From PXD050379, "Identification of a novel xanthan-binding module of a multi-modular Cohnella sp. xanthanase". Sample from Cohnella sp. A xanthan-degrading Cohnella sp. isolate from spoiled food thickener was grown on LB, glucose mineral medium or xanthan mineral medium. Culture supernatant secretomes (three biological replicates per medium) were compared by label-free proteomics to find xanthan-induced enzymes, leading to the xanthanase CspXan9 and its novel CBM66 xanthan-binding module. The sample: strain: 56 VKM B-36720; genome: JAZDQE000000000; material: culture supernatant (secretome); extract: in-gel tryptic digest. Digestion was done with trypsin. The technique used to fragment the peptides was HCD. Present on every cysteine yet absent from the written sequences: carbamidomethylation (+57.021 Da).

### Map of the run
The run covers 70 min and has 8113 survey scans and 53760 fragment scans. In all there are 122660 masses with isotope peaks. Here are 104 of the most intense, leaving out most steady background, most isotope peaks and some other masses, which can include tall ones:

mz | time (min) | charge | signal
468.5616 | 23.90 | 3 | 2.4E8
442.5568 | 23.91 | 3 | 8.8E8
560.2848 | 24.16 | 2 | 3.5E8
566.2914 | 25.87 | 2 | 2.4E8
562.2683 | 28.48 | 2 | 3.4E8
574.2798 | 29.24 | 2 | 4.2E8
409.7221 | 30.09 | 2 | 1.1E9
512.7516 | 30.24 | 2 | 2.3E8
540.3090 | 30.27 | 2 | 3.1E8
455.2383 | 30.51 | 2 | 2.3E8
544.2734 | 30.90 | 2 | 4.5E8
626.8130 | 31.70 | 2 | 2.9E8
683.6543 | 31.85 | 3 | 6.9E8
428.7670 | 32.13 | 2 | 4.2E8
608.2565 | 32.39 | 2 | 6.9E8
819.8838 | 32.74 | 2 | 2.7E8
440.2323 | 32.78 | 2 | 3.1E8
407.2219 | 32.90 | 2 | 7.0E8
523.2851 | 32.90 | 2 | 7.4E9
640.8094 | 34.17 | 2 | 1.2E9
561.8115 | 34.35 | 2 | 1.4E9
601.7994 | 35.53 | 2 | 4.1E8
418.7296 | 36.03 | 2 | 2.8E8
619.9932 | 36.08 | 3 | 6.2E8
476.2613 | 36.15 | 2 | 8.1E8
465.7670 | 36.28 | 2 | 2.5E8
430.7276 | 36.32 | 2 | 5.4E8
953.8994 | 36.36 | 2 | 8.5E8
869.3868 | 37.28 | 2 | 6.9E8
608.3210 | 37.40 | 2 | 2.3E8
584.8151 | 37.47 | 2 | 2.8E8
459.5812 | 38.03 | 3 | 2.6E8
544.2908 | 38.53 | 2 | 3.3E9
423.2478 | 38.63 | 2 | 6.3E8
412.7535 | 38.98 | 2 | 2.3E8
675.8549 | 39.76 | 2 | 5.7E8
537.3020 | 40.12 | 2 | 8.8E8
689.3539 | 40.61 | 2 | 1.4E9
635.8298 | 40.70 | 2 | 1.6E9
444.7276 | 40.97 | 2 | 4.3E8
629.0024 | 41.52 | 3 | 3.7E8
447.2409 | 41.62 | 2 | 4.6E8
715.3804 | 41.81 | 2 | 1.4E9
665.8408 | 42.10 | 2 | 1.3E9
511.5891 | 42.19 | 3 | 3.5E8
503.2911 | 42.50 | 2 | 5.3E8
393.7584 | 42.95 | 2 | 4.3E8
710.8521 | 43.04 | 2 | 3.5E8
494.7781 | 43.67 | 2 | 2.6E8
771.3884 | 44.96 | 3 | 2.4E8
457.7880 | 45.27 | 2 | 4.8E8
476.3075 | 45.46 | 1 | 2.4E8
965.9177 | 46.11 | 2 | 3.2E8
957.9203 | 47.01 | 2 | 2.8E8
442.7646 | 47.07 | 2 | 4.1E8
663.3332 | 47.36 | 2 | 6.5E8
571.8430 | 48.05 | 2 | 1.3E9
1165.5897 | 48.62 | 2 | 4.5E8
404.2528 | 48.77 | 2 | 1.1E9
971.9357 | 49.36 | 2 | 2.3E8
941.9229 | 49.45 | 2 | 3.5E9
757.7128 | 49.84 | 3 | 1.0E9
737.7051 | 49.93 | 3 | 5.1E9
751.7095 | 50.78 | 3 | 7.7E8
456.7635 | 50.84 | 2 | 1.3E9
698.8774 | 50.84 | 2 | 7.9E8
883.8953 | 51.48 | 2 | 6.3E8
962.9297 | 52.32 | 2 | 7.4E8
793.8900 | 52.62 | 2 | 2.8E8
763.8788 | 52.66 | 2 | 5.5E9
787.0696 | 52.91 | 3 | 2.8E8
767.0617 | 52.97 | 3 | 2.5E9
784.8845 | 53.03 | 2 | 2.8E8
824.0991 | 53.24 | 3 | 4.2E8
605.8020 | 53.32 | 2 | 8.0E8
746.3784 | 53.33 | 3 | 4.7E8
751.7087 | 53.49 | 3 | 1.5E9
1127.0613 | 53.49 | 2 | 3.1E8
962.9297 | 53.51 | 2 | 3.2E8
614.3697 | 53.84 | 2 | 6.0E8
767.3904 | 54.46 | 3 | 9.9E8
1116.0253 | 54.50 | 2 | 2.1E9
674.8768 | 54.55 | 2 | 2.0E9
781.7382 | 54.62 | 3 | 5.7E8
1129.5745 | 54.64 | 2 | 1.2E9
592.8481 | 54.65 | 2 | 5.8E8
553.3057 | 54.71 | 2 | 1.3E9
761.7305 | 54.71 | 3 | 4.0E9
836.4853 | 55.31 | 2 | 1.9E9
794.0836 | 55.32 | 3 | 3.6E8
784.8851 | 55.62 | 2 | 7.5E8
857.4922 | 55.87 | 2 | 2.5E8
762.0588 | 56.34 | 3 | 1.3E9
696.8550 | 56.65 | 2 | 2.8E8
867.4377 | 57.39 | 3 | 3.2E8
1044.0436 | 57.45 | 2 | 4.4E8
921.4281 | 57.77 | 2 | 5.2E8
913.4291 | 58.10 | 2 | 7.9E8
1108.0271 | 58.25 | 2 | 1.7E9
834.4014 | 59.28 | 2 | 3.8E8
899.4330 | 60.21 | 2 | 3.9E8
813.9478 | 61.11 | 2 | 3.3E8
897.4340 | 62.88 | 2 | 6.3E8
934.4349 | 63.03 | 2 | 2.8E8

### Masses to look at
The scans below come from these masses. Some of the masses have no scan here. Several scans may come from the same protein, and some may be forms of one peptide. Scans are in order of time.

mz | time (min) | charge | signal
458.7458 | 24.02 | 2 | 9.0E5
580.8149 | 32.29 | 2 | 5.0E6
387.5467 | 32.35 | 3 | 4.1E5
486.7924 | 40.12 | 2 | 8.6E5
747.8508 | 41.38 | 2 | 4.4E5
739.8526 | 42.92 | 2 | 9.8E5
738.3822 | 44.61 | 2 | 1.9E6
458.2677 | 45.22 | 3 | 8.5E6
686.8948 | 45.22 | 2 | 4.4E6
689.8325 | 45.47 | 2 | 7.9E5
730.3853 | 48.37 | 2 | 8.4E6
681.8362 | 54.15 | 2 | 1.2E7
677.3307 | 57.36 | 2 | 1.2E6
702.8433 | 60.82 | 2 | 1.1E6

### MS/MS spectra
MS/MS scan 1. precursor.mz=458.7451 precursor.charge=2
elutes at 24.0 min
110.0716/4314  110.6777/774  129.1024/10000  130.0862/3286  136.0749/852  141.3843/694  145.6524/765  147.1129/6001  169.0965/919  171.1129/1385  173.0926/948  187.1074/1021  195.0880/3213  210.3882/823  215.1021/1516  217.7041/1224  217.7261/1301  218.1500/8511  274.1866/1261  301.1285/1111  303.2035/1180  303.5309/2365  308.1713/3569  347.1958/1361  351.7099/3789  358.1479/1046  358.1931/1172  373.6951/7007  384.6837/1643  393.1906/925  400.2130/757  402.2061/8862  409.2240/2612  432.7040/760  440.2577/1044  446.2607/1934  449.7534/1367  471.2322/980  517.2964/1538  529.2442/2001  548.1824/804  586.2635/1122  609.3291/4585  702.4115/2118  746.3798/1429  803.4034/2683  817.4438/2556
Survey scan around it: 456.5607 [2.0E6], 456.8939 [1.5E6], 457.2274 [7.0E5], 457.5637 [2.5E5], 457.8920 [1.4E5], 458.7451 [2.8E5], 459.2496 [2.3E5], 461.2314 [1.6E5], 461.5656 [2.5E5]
Identified fragments: y1 (147.1129) | y2 (218.1500) | y3 (347.1958) | y4 (446.2607) | y5 (609.3291) | y6 (746.3798) | y6^2+ (373.6951) | y7 (803.4034) | y7^2+ (402.2061) | b2 (171.1129) | b3 (308.1713) | b4 (471.2322) | y1-H2O (129.1024) | y1-NH3 (130.0862) | internal-GH (195.0880) | internal-HY (301.1285) | internal-GHY (358.1479) | internal-HYVE (529.2442) | immonium H (110.0716) | immonium Y (136.0749)
Putative peptide: IGHYVEAK
Confidence: fairly high, 90%

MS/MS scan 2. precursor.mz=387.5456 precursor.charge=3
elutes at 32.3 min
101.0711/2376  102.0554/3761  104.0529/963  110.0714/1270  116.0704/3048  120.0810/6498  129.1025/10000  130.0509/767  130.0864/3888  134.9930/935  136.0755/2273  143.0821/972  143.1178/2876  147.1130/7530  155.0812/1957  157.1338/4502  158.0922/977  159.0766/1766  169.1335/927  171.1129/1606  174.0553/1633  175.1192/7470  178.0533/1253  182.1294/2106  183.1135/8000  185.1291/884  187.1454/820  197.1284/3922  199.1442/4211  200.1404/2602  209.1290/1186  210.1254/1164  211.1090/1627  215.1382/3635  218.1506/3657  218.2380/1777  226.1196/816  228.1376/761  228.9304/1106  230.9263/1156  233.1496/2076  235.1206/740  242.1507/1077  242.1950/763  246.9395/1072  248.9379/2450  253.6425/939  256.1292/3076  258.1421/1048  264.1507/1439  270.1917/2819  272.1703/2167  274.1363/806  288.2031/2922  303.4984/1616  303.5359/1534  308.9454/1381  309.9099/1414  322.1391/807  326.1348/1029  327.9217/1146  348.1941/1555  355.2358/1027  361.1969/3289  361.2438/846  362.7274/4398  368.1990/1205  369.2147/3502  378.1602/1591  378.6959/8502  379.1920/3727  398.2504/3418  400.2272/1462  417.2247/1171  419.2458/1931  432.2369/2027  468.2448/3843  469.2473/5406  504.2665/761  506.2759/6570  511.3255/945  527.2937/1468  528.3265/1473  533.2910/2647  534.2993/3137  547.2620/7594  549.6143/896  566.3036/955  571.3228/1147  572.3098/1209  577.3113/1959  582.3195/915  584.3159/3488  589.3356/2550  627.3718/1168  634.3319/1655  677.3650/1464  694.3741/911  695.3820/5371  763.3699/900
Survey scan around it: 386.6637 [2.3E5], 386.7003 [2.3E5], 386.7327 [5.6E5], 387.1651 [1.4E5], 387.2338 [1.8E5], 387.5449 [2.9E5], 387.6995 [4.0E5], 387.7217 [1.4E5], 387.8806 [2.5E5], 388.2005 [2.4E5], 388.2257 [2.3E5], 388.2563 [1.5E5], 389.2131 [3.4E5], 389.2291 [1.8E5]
Identified fragments: y1 (175.1192) | y2 (288.2031) | y3 (419.2458) | y3^2+ (210.1254) | y4 (506.2759) | y4^2+ (253.6425) | y5 (577.3113) | y6 (634.3319) | y7 (763.3699) | b2 (270.1917) | b3 (398.2504) | b4 (527.2937) | b4^2+ (264.1507) | b5 (584.3159) | y1-NH3 (158.0922) | b5-H2O (566.3036) | a2 (242.1950) | immonium Q (101.0711) | immonium E (102.0554) | immonium M (104.0529)
Putative peptide: RIQEGASMLR
Confidence: high, 99%

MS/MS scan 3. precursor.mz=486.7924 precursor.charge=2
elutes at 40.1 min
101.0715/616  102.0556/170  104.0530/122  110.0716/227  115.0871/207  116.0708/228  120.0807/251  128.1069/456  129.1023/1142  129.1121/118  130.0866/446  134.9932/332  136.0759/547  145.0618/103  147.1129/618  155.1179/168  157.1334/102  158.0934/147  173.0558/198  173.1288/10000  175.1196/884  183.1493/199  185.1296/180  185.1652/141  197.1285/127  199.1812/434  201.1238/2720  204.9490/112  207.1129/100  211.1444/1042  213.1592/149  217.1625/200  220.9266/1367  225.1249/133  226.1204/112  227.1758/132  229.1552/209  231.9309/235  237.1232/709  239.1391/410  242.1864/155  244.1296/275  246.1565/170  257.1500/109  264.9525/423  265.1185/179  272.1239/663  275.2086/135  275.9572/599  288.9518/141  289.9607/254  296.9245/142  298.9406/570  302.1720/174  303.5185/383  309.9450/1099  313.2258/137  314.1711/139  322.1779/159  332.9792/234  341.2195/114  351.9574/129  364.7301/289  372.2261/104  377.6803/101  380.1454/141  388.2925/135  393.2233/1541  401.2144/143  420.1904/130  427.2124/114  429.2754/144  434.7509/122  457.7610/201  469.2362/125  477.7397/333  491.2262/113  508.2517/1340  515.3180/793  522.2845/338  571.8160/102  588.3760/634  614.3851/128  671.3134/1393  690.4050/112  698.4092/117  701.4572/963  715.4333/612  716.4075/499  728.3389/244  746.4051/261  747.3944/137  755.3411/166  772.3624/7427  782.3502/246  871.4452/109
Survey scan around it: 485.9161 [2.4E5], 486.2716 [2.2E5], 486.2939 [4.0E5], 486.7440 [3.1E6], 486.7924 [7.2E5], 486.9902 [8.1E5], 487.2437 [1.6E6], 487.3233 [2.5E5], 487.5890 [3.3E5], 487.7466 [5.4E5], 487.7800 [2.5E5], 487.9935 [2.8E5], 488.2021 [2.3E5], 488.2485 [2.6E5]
Identified fragments: y1 (147.1129) | y2 (275.2086) | y3 (388.2925) | y5 (588.3760) | y6 (701.4572) | y8^2+ (429.2754) | b2 (173.0558) | b3 (272.1239) | y1-H2O (129.1023) | y1-NH3 (130.0866) | a2 (145.0618) | a3 (244.1296) | immonium E (102.0556)
Putative peptide: DGVLAELKK
Confidence: fairly high, 90%

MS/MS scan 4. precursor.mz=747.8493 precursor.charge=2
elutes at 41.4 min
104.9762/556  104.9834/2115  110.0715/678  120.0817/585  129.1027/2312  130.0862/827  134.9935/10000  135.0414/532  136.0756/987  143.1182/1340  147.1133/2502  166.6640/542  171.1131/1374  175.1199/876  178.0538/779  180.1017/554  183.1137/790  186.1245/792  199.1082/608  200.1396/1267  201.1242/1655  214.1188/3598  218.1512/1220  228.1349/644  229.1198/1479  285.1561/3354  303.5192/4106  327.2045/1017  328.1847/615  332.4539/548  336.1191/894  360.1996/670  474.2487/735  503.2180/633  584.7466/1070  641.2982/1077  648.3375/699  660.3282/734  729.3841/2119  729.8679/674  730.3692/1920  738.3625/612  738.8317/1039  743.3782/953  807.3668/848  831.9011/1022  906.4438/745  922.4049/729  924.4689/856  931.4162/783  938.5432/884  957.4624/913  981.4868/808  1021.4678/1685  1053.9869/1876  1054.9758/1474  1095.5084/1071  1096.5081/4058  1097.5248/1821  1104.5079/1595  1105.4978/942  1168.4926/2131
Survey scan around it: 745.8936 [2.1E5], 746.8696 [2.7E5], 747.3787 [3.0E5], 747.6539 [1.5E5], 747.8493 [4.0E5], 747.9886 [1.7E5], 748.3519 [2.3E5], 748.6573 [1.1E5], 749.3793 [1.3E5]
Identified fragments: y1 (147.1133) | y2 (218.1512) | y6 (660.3282) | y7 (807.3668) | y8 (906.4438) | y9 (1021.4678) | y10 (1168.4926) | y10^2+ (584.7466) | y11^2+ (641.2982) | b3 (214.1188) | b4 (327.2045) | y1-H2O (129.1027) | y1-NH3 (130.0862) | y2-H2O (200.1396) | y2-NH3 (201.1242) | y9-CH4SO (957.4624) | y10-CH4SO (1104.5079) | b9-H2O (931.4162) | a3 (186.1245) | internal-VIM[Oxidation] (360.1996)
Putative peptide: GGVIM[Oxidation]DVM[Oxidation]NAEQAK
Confidence: high, 99%

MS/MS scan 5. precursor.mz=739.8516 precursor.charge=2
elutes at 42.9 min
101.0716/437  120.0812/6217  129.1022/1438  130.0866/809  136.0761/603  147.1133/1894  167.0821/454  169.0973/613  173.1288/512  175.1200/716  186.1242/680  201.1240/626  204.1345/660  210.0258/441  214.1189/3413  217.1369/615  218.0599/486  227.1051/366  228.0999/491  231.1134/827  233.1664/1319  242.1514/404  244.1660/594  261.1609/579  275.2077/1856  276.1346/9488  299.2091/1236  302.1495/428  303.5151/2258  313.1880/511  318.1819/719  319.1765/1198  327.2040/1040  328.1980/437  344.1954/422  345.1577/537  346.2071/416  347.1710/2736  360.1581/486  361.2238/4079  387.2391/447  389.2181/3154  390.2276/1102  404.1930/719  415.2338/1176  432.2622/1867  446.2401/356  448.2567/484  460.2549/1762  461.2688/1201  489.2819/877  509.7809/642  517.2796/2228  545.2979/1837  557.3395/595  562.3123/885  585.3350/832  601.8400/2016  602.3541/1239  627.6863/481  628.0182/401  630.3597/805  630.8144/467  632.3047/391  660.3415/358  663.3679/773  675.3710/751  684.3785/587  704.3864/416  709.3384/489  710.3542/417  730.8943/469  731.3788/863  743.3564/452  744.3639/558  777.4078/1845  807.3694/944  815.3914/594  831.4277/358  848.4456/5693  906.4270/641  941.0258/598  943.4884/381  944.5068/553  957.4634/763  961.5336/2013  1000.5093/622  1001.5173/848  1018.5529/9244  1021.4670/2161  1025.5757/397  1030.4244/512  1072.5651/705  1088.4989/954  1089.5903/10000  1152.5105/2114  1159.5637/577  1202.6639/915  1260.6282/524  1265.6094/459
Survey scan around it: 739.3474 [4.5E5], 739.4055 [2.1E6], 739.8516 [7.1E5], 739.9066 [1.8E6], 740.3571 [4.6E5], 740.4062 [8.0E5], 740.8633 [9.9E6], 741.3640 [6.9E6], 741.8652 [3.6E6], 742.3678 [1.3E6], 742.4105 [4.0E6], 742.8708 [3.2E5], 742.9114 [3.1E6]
Relative to scan 4, the neutral mass is about 16.00 Da lighter. The peaks in common include scan 4's b3, b4, y1, y6, y7, y8 and y9. Shifted by that mass: that scan's y10 to 1152.5105.
Identified fragments: y1 (147.1133) | y3 (346.2071) | y6 (660.3415) | y7 (807.3694) | y7^2+ (404.1930) | y8 (906.4270) | y9 (1021.4670) | y10 (1152.5105) | y11 (1265.6094) | b3 (214.1189) | b4 (327.2040) | y1-H2O (129.1022) | y1-NH3 (130.0866) | y2-NH3 (201.1240) | y3-H2O (328.1980) | y9-CH4SO (957.4634) | a3 (186.1242) | a4 (299.2091) | immonium Q (101.0716)
Putative peptide: GGVIMDVM[Oxidation]NAEQAK
Confidence: fairly high, 90%

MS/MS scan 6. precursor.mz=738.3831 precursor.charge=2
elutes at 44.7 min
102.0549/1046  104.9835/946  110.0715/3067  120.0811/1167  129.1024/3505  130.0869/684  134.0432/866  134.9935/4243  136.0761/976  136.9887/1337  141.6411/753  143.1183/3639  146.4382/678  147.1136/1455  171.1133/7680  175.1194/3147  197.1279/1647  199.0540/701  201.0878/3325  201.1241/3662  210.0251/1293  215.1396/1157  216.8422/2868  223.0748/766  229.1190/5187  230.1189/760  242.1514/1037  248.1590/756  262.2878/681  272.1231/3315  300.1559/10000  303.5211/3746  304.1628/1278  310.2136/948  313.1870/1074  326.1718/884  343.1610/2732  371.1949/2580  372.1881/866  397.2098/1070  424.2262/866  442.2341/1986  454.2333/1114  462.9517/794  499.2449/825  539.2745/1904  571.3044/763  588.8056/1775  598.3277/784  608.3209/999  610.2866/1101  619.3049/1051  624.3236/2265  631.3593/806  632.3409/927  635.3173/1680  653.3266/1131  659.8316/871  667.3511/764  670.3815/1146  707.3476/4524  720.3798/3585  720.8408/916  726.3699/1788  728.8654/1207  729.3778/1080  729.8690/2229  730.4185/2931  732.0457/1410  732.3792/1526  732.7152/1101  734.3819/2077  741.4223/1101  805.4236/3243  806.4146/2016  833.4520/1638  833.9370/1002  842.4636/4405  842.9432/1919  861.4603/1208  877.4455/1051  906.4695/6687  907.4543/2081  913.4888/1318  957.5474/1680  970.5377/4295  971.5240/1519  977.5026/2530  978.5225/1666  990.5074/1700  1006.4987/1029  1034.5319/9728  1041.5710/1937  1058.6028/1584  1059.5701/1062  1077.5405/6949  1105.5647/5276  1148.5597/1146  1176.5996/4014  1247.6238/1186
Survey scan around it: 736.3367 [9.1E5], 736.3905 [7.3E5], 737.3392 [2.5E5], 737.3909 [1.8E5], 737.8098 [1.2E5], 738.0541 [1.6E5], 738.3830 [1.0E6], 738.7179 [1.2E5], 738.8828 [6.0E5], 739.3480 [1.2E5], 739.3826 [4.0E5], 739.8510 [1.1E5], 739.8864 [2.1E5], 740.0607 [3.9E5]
Identified fragments: y1 (175.1194) | y2 (304.1628) | y5 (635.3173) | y6 (734.3819) | y7 (805.4236) | y8 (906.4695) | y9 (977.5026) | y10 (1034.5319) | y11 (1105.5647) | y12 (1176.5996) | y12^2+ (588.8056) | y13^2+ (653.3266) | b2 (171.1133) | b3 (300.1559) | b4 (371.1949) | b5 (442.2341) | b6 (499.2449) | y7-CH4SO (741.4223) | y10-CH4SO (970.5377) | y11-CH4SO (1041.5710) | b5-H2O (424.2262) | a2 (143.1183) | p-H2O^2+ (729.3778) | p-NH3^2+ (729.8690) | internal-AEA (272.1231) | internal-AEAA (343.1610) | immonium E (102.0549)
Putative peptide: VAEAAGATAVM[Oxidation]ALER
Confidence: high, 99%

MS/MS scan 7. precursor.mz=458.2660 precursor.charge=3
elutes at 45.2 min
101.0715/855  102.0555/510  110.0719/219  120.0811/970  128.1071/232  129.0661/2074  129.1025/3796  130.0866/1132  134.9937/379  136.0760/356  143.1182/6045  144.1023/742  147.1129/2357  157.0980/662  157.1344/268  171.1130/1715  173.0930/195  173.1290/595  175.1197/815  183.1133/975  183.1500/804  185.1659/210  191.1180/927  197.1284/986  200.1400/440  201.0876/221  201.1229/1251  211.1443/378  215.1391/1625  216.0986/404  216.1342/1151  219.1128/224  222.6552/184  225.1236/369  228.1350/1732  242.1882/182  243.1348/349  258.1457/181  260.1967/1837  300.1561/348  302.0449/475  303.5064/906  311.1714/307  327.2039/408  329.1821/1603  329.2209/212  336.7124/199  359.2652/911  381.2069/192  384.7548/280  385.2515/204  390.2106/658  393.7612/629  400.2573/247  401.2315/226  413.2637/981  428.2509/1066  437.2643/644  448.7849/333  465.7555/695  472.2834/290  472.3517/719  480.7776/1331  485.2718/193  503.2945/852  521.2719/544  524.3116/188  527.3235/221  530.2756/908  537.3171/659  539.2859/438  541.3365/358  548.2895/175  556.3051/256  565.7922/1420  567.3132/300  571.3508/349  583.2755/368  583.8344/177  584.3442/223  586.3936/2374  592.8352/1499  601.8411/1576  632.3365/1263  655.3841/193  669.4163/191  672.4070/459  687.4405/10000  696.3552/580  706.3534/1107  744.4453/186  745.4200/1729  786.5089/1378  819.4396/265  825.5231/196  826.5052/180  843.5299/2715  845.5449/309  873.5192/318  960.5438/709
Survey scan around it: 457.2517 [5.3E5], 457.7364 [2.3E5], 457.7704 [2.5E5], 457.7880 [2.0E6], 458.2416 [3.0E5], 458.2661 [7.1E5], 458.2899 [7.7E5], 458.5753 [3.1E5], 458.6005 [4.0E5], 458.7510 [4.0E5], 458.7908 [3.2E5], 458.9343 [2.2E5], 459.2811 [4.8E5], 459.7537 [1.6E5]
Identified fragments: y1 (175.1197) | y3 (390.2106) | y4 (503.2945) | y5 (632.3365) | y6 (745.4200) | y7 (873.5192) | y7^2+ (437.2643) | y8 (960.5438) | y8^2+ (480.7776) | y9^2+ (537.3171) | y10^2+ (601.8411) | b2 (171.1130) | b3 (300.1561) | y10-H2O^2+ (592.8352) | a2 (143.1182) | internal-ISK (329.2209) | immonium Q (101.0715) | immonium E (102.0555)
Putative peptide: GIEISKLELSQR
Confidence: high, 99%
Another precursor seems to contribute: QVTINLVK (2+, m/z 457.79): y1 (147.1129) | b2 (228.1350) | b3 (329.1821) | y3 (359.2652) | y5 (586.3936) | y6 (687.4405) | y7 (786.5089)

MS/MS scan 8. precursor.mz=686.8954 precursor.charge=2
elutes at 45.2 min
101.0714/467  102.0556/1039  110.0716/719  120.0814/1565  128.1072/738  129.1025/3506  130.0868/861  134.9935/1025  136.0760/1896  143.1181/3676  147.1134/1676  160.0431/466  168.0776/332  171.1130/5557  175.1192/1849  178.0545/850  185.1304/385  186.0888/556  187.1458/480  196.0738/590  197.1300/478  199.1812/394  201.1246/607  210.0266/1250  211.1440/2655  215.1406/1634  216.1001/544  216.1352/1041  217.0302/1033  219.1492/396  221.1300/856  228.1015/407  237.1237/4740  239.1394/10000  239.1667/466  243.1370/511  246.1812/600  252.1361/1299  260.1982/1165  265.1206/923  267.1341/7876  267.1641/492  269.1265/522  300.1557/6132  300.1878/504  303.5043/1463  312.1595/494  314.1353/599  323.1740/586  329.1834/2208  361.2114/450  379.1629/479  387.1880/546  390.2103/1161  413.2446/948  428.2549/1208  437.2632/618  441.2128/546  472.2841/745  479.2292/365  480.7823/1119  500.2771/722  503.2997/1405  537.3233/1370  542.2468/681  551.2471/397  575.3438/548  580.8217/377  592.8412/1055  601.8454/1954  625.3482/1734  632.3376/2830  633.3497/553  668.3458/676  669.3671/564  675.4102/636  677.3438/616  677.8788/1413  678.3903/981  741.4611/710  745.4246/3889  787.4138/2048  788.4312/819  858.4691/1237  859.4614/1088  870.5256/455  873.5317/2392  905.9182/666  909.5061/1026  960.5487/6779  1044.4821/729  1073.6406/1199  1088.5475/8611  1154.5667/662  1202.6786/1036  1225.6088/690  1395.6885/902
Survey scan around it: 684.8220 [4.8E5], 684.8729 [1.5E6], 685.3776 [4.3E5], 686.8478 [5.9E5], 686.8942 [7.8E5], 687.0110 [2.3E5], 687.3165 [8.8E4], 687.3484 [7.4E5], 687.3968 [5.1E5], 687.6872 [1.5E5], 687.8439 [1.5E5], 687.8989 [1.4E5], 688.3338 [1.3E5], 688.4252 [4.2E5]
Same neutral mass as scan 7, in a different charge state and at about the same time. Recurring here: scan 7's y5, y6, y7, y7^2+, y8, y8^2+, y9^2+ and y10^2+.
Identified fragments: y1 (175.1192) | y3 (390.2103) | y4 (503.2997) | y5 (632.3376) | y6 (745.4246) | y7 (873.5317) | y7^2+ (437.2632) | y8 (960.5487) | y8^2+ (480.7823) | y9 (1073.6406) | y9^2+ (537.3233) | y10 (1202.6786) | y10^2+ (601.8454) | b2 (171.1130) | b3 (300.1557) | b4 (413.2446) | b5 (500.2771) | b7 (741.4611) | y7-H2O^2+ (428.2549) | y10-H2O^2+ (592.8412) | a2 (143.1181) | p-H2O^2+ (677.8788) | p-NH3^2+ (678.3903) | internal-LSQ (329.1834) | immonium Q (101.0714) | immonium E (102.0556)
Putative peptide: GIEISKLELSQR
Confidence: high, 99%

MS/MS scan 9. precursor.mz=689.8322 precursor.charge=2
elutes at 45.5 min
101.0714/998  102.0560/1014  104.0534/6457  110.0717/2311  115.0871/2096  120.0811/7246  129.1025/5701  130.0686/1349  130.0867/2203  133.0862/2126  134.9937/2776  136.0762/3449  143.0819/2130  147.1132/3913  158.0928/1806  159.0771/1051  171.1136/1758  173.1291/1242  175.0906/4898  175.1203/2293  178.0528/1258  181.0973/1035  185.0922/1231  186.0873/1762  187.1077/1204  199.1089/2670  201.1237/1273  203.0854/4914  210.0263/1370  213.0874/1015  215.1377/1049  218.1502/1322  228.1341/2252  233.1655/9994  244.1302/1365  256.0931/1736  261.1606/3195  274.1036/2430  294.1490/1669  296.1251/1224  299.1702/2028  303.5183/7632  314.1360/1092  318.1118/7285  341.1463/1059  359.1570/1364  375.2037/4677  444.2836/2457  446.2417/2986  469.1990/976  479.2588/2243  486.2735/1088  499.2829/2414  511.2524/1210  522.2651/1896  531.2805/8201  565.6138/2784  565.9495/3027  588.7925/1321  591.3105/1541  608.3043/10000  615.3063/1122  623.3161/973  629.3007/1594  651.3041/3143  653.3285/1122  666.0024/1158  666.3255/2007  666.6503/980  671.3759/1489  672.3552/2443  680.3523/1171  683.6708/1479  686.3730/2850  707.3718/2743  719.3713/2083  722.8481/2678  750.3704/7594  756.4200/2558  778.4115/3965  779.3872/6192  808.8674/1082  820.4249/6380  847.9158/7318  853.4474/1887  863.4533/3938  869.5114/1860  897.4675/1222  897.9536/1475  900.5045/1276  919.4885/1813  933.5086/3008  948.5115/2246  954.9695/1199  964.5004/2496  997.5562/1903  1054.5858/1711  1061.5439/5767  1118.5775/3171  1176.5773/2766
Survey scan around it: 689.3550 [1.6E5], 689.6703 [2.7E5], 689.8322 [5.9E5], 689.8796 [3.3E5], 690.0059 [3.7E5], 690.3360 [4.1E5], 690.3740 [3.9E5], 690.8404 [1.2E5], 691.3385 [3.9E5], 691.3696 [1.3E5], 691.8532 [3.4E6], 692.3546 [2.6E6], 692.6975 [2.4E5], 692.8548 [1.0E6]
Identified fragments: y1 (147.1132) | y2 (294.1490) | y4 (522.2651) | y5 (651.3041) | y6 (750.3704) | y7 (863.4533) | y8 (964.5004) | y9 (1061.5439) | y9^2+ (531.2805) | y10 (1176.5773) | y10^2+ (588.7925) | b2 (203.0854) | b3 (318.1118) | b6 (629.3007) | y1-H2O (129.1025) | y1-NH3 (130.0867) | y3-H2O (375.2037) | y6-CH4SO (686.3730) | y8-CH4SO (900.5045) | y9-CH4SO (997.5562) | y9-CH4SO^2+ (499.2829) | y11-H2O^2+ (615.3063) | a2 (175.0906) | internal-DPT-H2O (296.1251) | internal-DPT (314.1360) | immonium E (102.0560) | immonium M (104.0534)
Putative peptide: MADPTIVEEVM[Oxidation]K
Confidence: high, 99%

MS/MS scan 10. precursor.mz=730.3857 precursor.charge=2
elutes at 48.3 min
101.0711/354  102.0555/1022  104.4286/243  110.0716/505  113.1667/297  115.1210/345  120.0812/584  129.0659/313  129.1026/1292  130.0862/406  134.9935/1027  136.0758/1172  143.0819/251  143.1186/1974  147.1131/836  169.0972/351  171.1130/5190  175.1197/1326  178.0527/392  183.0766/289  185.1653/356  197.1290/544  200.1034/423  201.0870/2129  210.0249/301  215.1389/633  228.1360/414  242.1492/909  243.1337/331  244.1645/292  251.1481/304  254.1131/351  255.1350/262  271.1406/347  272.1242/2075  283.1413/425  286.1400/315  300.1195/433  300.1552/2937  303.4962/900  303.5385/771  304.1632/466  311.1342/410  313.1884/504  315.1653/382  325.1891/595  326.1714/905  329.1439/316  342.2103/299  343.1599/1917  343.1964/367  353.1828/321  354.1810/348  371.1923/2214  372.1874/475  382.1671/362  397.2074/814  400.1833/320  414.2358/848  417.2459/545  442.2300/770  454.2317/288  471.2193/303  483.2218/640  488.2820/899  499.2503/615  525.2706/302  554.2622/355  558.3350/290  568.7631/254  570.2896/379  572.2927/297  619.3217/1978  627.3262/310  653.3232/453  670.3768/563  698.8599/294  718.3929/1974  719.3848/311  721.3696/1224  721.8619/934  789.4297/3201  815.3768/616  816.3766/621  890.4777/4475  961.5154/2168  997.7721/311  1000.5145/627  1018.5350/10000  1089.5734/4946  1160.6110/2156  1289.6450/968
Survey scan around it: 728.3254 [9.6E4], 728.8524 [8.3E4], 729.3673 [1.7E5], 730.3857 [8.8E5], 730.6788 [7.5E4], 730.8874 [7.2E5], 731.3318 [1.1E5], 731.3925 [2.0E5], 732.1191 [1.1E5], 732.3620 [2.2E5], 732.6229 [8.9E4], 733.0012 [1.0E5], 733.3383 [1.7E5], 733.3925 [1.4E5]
Compared with scan 6, this peptide measures about 15.99 Da lighter. Shared peaks include that scan's b2, b3, b4, b5, b6, y1 and y2. Shifted by that mass: that scan's y5 to 619.3217, y6 to 718.3929, y7 to 789.4297, y8 to 890.4777, y9 to 961.5154.
Identified fragments: y1 (175.1197) | y2 (304.1632) | y3 (417.2459) | y4 (488.2820) | y5 (619.3217) | y6 (718.3929) | y7 (789.4297) | y8 (890.4777) | y9 (961.5154) | y10 (1018.5350) | y11 (1089.5734) | y12 (1160.6110) | y13 (1289.6450) | b2 (171.1130) | b3 (300.1552) | b4 (371.1923) | b5 (442.2300) | b6 (499.2503) | b7 (570.2896) | y12-NH3^2+ (572.2927) | b4-H2O (353.1828) | b8-H2O (653.3232) | a2 (143.1186) | a4 (343.1964) | a5 (414.2358) | internal-AG-CO (101.0711) | internal-AG (129.0659) | internal-AA (143.0819) | internal-AE-H2O (183.0766) | internal-AAG (200.1034) | internal-AE (201.0870) | internal-LE-CO (215.1389) | internal-LE (243.1337) | internal-AEA-H2O (254.1131) | internal-AAGA (271.1406) | internal-AEA (272.1242) | internal-EAAG (329.1439) | internal-AEAA (343.1599) | immonium E (102.0555)
Putative peptide: VAEAAGATAVMALER
Confidence: high, 99%

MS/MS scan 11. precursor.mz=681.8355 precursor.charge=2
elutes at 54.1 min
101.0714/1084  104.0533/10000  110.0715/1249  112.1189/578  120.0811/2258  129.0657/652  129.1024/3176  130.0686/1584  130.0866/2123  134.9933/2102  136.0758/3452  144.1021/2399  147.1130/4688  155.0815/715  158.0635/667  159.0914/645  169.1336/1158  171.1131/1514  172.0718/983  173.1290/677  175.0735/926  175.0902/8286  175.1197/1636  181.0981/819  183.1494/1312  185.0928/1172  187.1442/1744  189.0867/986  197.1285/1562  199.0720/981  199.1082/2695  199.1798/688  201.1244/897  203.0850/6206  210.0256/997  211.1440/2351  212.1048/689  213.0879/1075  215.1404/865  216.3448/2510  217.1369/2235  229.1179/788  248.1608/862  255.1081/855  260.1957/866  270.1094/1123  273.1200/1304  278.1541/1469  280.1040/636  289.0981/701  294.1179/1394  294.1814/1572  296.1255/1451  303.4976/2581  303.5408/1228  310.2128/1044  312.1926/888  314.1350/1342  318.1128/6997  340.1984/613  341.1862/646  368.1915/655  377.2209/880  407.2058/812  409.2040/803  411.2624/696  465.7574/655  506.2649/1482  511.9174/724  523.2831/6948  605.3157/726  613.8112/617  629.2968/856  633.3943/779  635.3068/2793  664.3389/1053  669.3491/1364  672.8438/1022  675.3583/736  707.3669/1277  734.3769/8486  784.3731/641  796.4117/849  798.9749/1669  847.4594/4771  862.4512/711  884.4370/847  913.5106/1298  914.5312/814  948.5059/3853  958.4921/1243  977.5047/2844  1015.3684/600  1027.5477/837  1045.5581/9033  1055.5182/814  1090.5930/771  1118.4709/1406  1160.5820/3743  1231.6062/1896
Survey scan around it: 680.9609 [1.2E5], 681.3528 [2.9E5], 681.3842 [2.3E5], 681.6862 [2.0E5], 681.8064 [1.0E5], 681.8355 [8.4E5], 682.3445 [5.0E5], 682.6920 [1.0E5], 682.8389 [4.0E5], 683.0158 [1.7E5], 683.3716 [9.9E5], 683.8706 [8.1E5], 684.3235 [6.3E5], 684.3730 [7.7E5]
Compared with scan 9, this peptide measures about 15.99 Da lighter. The peaks in common include that scan's b2, b3, b6 and y1. Shifted by that mass: scan 9's y2 to 278.1541, y4 to 506.2649, y5 to 635.3068, y6 to 734.3769, y7 to 847.4594.
Identified fragments: y1 (147.1130) | y2 (278.1541) | y3 (377.2209) | y4 (506.2649) | y5 (635.3068) | y6 (734.3769) | y7 (847.4594) | y8 (948.5059) | y9 (1045.5581) | y9^2+ (523.2831) | y10 (1160.5820) | b2 (203.0850) | b3 (318.1128) | b6 (629.2968) | y1-H2O (129.1024) | y1-NH3 (130.0866) | y9-H2O (1027.5477) | a2 (175.0902) | internal-PT-CO (171.1131) | internal-PT-H2O (181.0981) | internal-DP-CO (185.0928) | internal-TI-CO (187.1442) | internal-TI-H2O (197.1285) | internal-PT (199.1082) | internal-VE-CO (201.1244) | internal-DP (213.0879) | internal-TI (215.1404) | internal-VE (229.1179) | internal-PTI-H2O (294.1814) | internal-DPT-H2O (296.1255) | internal-PTI (312.1926) | internal-DPT (314.1350) | internal-PTIV (411.2624) | internal-PTIVEE (669.3491) | immonium M (104.0533)
Putative peptide: MADPTIVEEVMK
Confidence: high, 99%

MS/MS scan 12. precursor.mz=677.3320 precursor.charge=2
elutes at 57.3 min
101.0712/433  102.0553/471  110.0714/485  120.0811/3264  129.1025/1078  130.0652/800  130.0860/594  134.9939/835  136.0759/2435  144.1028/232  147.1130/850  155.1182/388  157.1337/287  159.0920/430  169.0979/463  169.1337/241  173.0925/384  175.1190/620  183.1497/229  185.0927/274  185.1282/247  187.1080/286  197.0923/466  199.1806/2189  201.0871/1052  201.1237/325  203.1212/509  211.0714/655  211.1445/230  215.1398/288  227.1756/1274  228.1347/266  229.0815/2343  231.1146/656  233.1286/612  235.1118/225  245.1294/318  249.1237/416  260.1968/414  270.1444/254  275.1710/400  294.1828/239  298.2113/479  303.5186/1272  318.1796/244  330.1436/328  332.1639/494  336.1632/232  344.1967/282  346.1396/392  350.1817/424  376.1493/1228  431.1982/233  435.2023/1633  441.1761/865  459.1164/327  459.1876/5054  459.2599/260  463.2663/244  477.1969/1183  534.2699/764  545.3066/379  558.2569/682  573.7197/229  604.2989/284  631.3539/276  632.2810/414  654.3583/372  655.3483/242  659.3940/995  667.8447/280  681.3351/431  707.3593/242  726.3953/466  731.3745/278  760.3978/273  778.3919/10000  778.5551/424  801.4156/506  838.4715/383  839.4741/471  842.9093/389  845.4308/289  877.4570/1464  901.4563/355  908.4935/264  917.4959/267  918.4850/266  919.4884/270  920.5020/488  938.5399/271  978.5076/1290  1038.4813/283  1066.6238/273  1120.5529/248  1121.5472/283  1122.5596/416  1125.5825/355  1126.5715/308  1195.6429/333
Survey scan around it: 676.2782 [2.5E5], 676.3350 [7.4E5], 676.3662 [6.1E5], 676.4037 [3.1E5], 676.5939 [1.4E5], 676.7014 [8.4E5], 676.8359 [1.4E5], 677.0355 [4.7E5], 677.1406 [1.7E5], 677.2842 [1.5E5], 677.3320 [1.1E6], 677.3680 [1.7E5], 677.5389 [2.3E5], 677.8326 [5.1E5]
Identified fragments: y1 (147.1130) | y3 (275.1710) | y4 (435.2023) | y5 (534.2699) | y6 (681.3351) | y7 (778.3919) | y8 (877.4570) | y9 (978.5076) | y10 (1125.5825) | b2 (229.0815) | b3 (376.1493) | b4 (477.1969) | y1-H2O (129.1025) | y1-NH3 (130.0860) | y2-NH3 (201.1237) | b2-H2O (211.0714) | b4-H2O (459.1876) | b5-H2O (558.2569) | a2 (201.0871) | internal-FT-H2O (231.1146) | internal-PF (245.1294) | internal-FT (249.1237) | internal-VPF (344.1967) | internal-PFVCGA (632.2810) | immonium F (120.0811)
Putative peptide: [Acetyl]-ADFTVPFVCGAK
Confidence: fairly high, 85%

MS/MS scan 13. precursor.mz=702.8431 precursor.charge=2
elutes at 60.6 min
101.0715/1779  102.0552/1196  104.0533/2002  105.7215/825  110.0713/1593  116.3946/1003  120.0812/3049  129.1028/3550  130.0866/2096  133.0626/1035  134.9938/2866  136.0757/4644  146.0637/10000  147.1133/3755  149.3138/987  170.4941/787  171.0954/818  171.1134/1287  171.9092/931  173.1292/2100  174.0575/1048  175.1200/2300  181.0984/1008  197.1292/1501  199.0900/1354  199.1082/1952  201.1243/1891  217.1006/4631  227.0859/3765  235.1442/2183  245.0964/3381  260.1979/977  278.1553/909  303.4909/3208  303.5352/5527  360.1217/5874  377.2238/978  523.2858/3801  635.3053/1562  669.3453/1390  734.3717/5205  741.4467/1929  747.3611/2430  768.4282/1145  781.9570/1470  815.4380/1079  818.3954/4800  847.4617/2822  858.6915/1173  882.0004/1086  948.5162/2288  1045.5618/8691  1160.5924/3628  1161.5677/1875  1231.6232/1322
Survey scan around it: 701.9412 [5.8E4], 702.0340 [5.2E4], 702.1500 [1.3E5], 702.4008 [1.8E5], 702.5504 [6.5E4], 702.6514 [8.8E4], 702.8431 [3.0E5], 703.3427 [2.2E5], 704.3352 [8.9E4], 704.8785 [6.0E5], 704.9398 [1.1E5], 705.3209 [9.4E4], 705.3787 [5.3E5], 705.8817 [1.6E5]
Relative to scan 11, this peptide measures about 42.02 Da heavier. Shared peaks include scan 11's y3, y5, y6, y7, y8, y9, y9^2+ and y10. Moved by the same mass: that scan's b2 to 245.0964, b3 to 360.1217.
Identified fragments: y1 (147.1133) | y2 (278.1553) | y3 (377.2238) | y5 (635.3053) | y6 (734.3717) | y7 (847.4617) | y8 (948.5162) | y9 (1045.5618) | y9^2+ (523.2858) | y10 (1160.5924) | y11 (1231.6232) | b1 (174.0575) | b2 (245.0964) | b3 (360.1217) | y1-H2O (129.1028) | y1-NH3 (130.0866) | b2-CH4SO (181.0984) | b2-H2O (227.0859) | a1 (146.0637) | a2 (217.1006) | internal-PT-CO (171.1134) | internal-PT (199.1082) | internal-PTIVEE (669.3453) | immonium E (102.0552) | immonium M (104.0533)
Putative peptide: [Delta:H(2)C(2)]-M[Oxidation]ADPTIVEEVMK
Confidence: fairly high, 90%

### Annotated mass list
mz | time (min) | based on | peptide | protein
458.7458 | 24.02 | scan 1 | IGHYVEAK | pdxS
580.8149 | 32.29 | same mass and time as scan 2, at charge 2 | RIQEGASMLR | pdxS
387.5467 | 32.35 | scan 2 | RIQEGASMLR | pdxS
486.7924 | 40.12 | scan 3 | DGVLAELKK | rpsU
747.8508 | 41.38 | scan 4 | GGVIM[Oxidation]DVM[Oxidation]NAEQAK | pdxS
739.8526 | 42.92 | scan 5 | GGVIMDVM[Oxidation]NAEQAK | pdxS
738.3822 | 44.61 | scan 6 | VAEAAGATAVM[Oxidation]ALER | pdxS
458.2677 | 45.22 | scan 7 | GIEISKLELSQR | pdxS
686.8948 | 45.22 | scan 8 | GIEISKLELSQR | pdxS
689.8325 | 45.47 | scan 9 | MADPTIVEEVM[Oxidation]K | pdxS
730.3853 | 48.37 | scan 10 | VAEAAGATAVMALER | pdxS
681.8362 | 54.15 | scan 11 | MADPTIVEEVMK | pdxS
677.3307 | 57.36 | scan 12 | [Acetyl]-ADFTVPFVCGAK | pdxS
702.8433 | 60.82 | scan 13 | [Delta:H(2)C(2)]-M[Oxidation]ADPTIVEEVMK | pdxS

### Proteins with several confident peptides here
- Scans 1, 2, 4, 5, 6, 7, 8, 9, 10, 11, 12 and 13: 7 peptides of Pyridoxal 5'-phosphate synthase subunit PdxS (pdxS, A0ABT6TR61, Cohnella hashimotonis). These scans cover residues 18-46, 60-71, 83-90, 118-129, 137-146 and 276-287 of its 293 residues.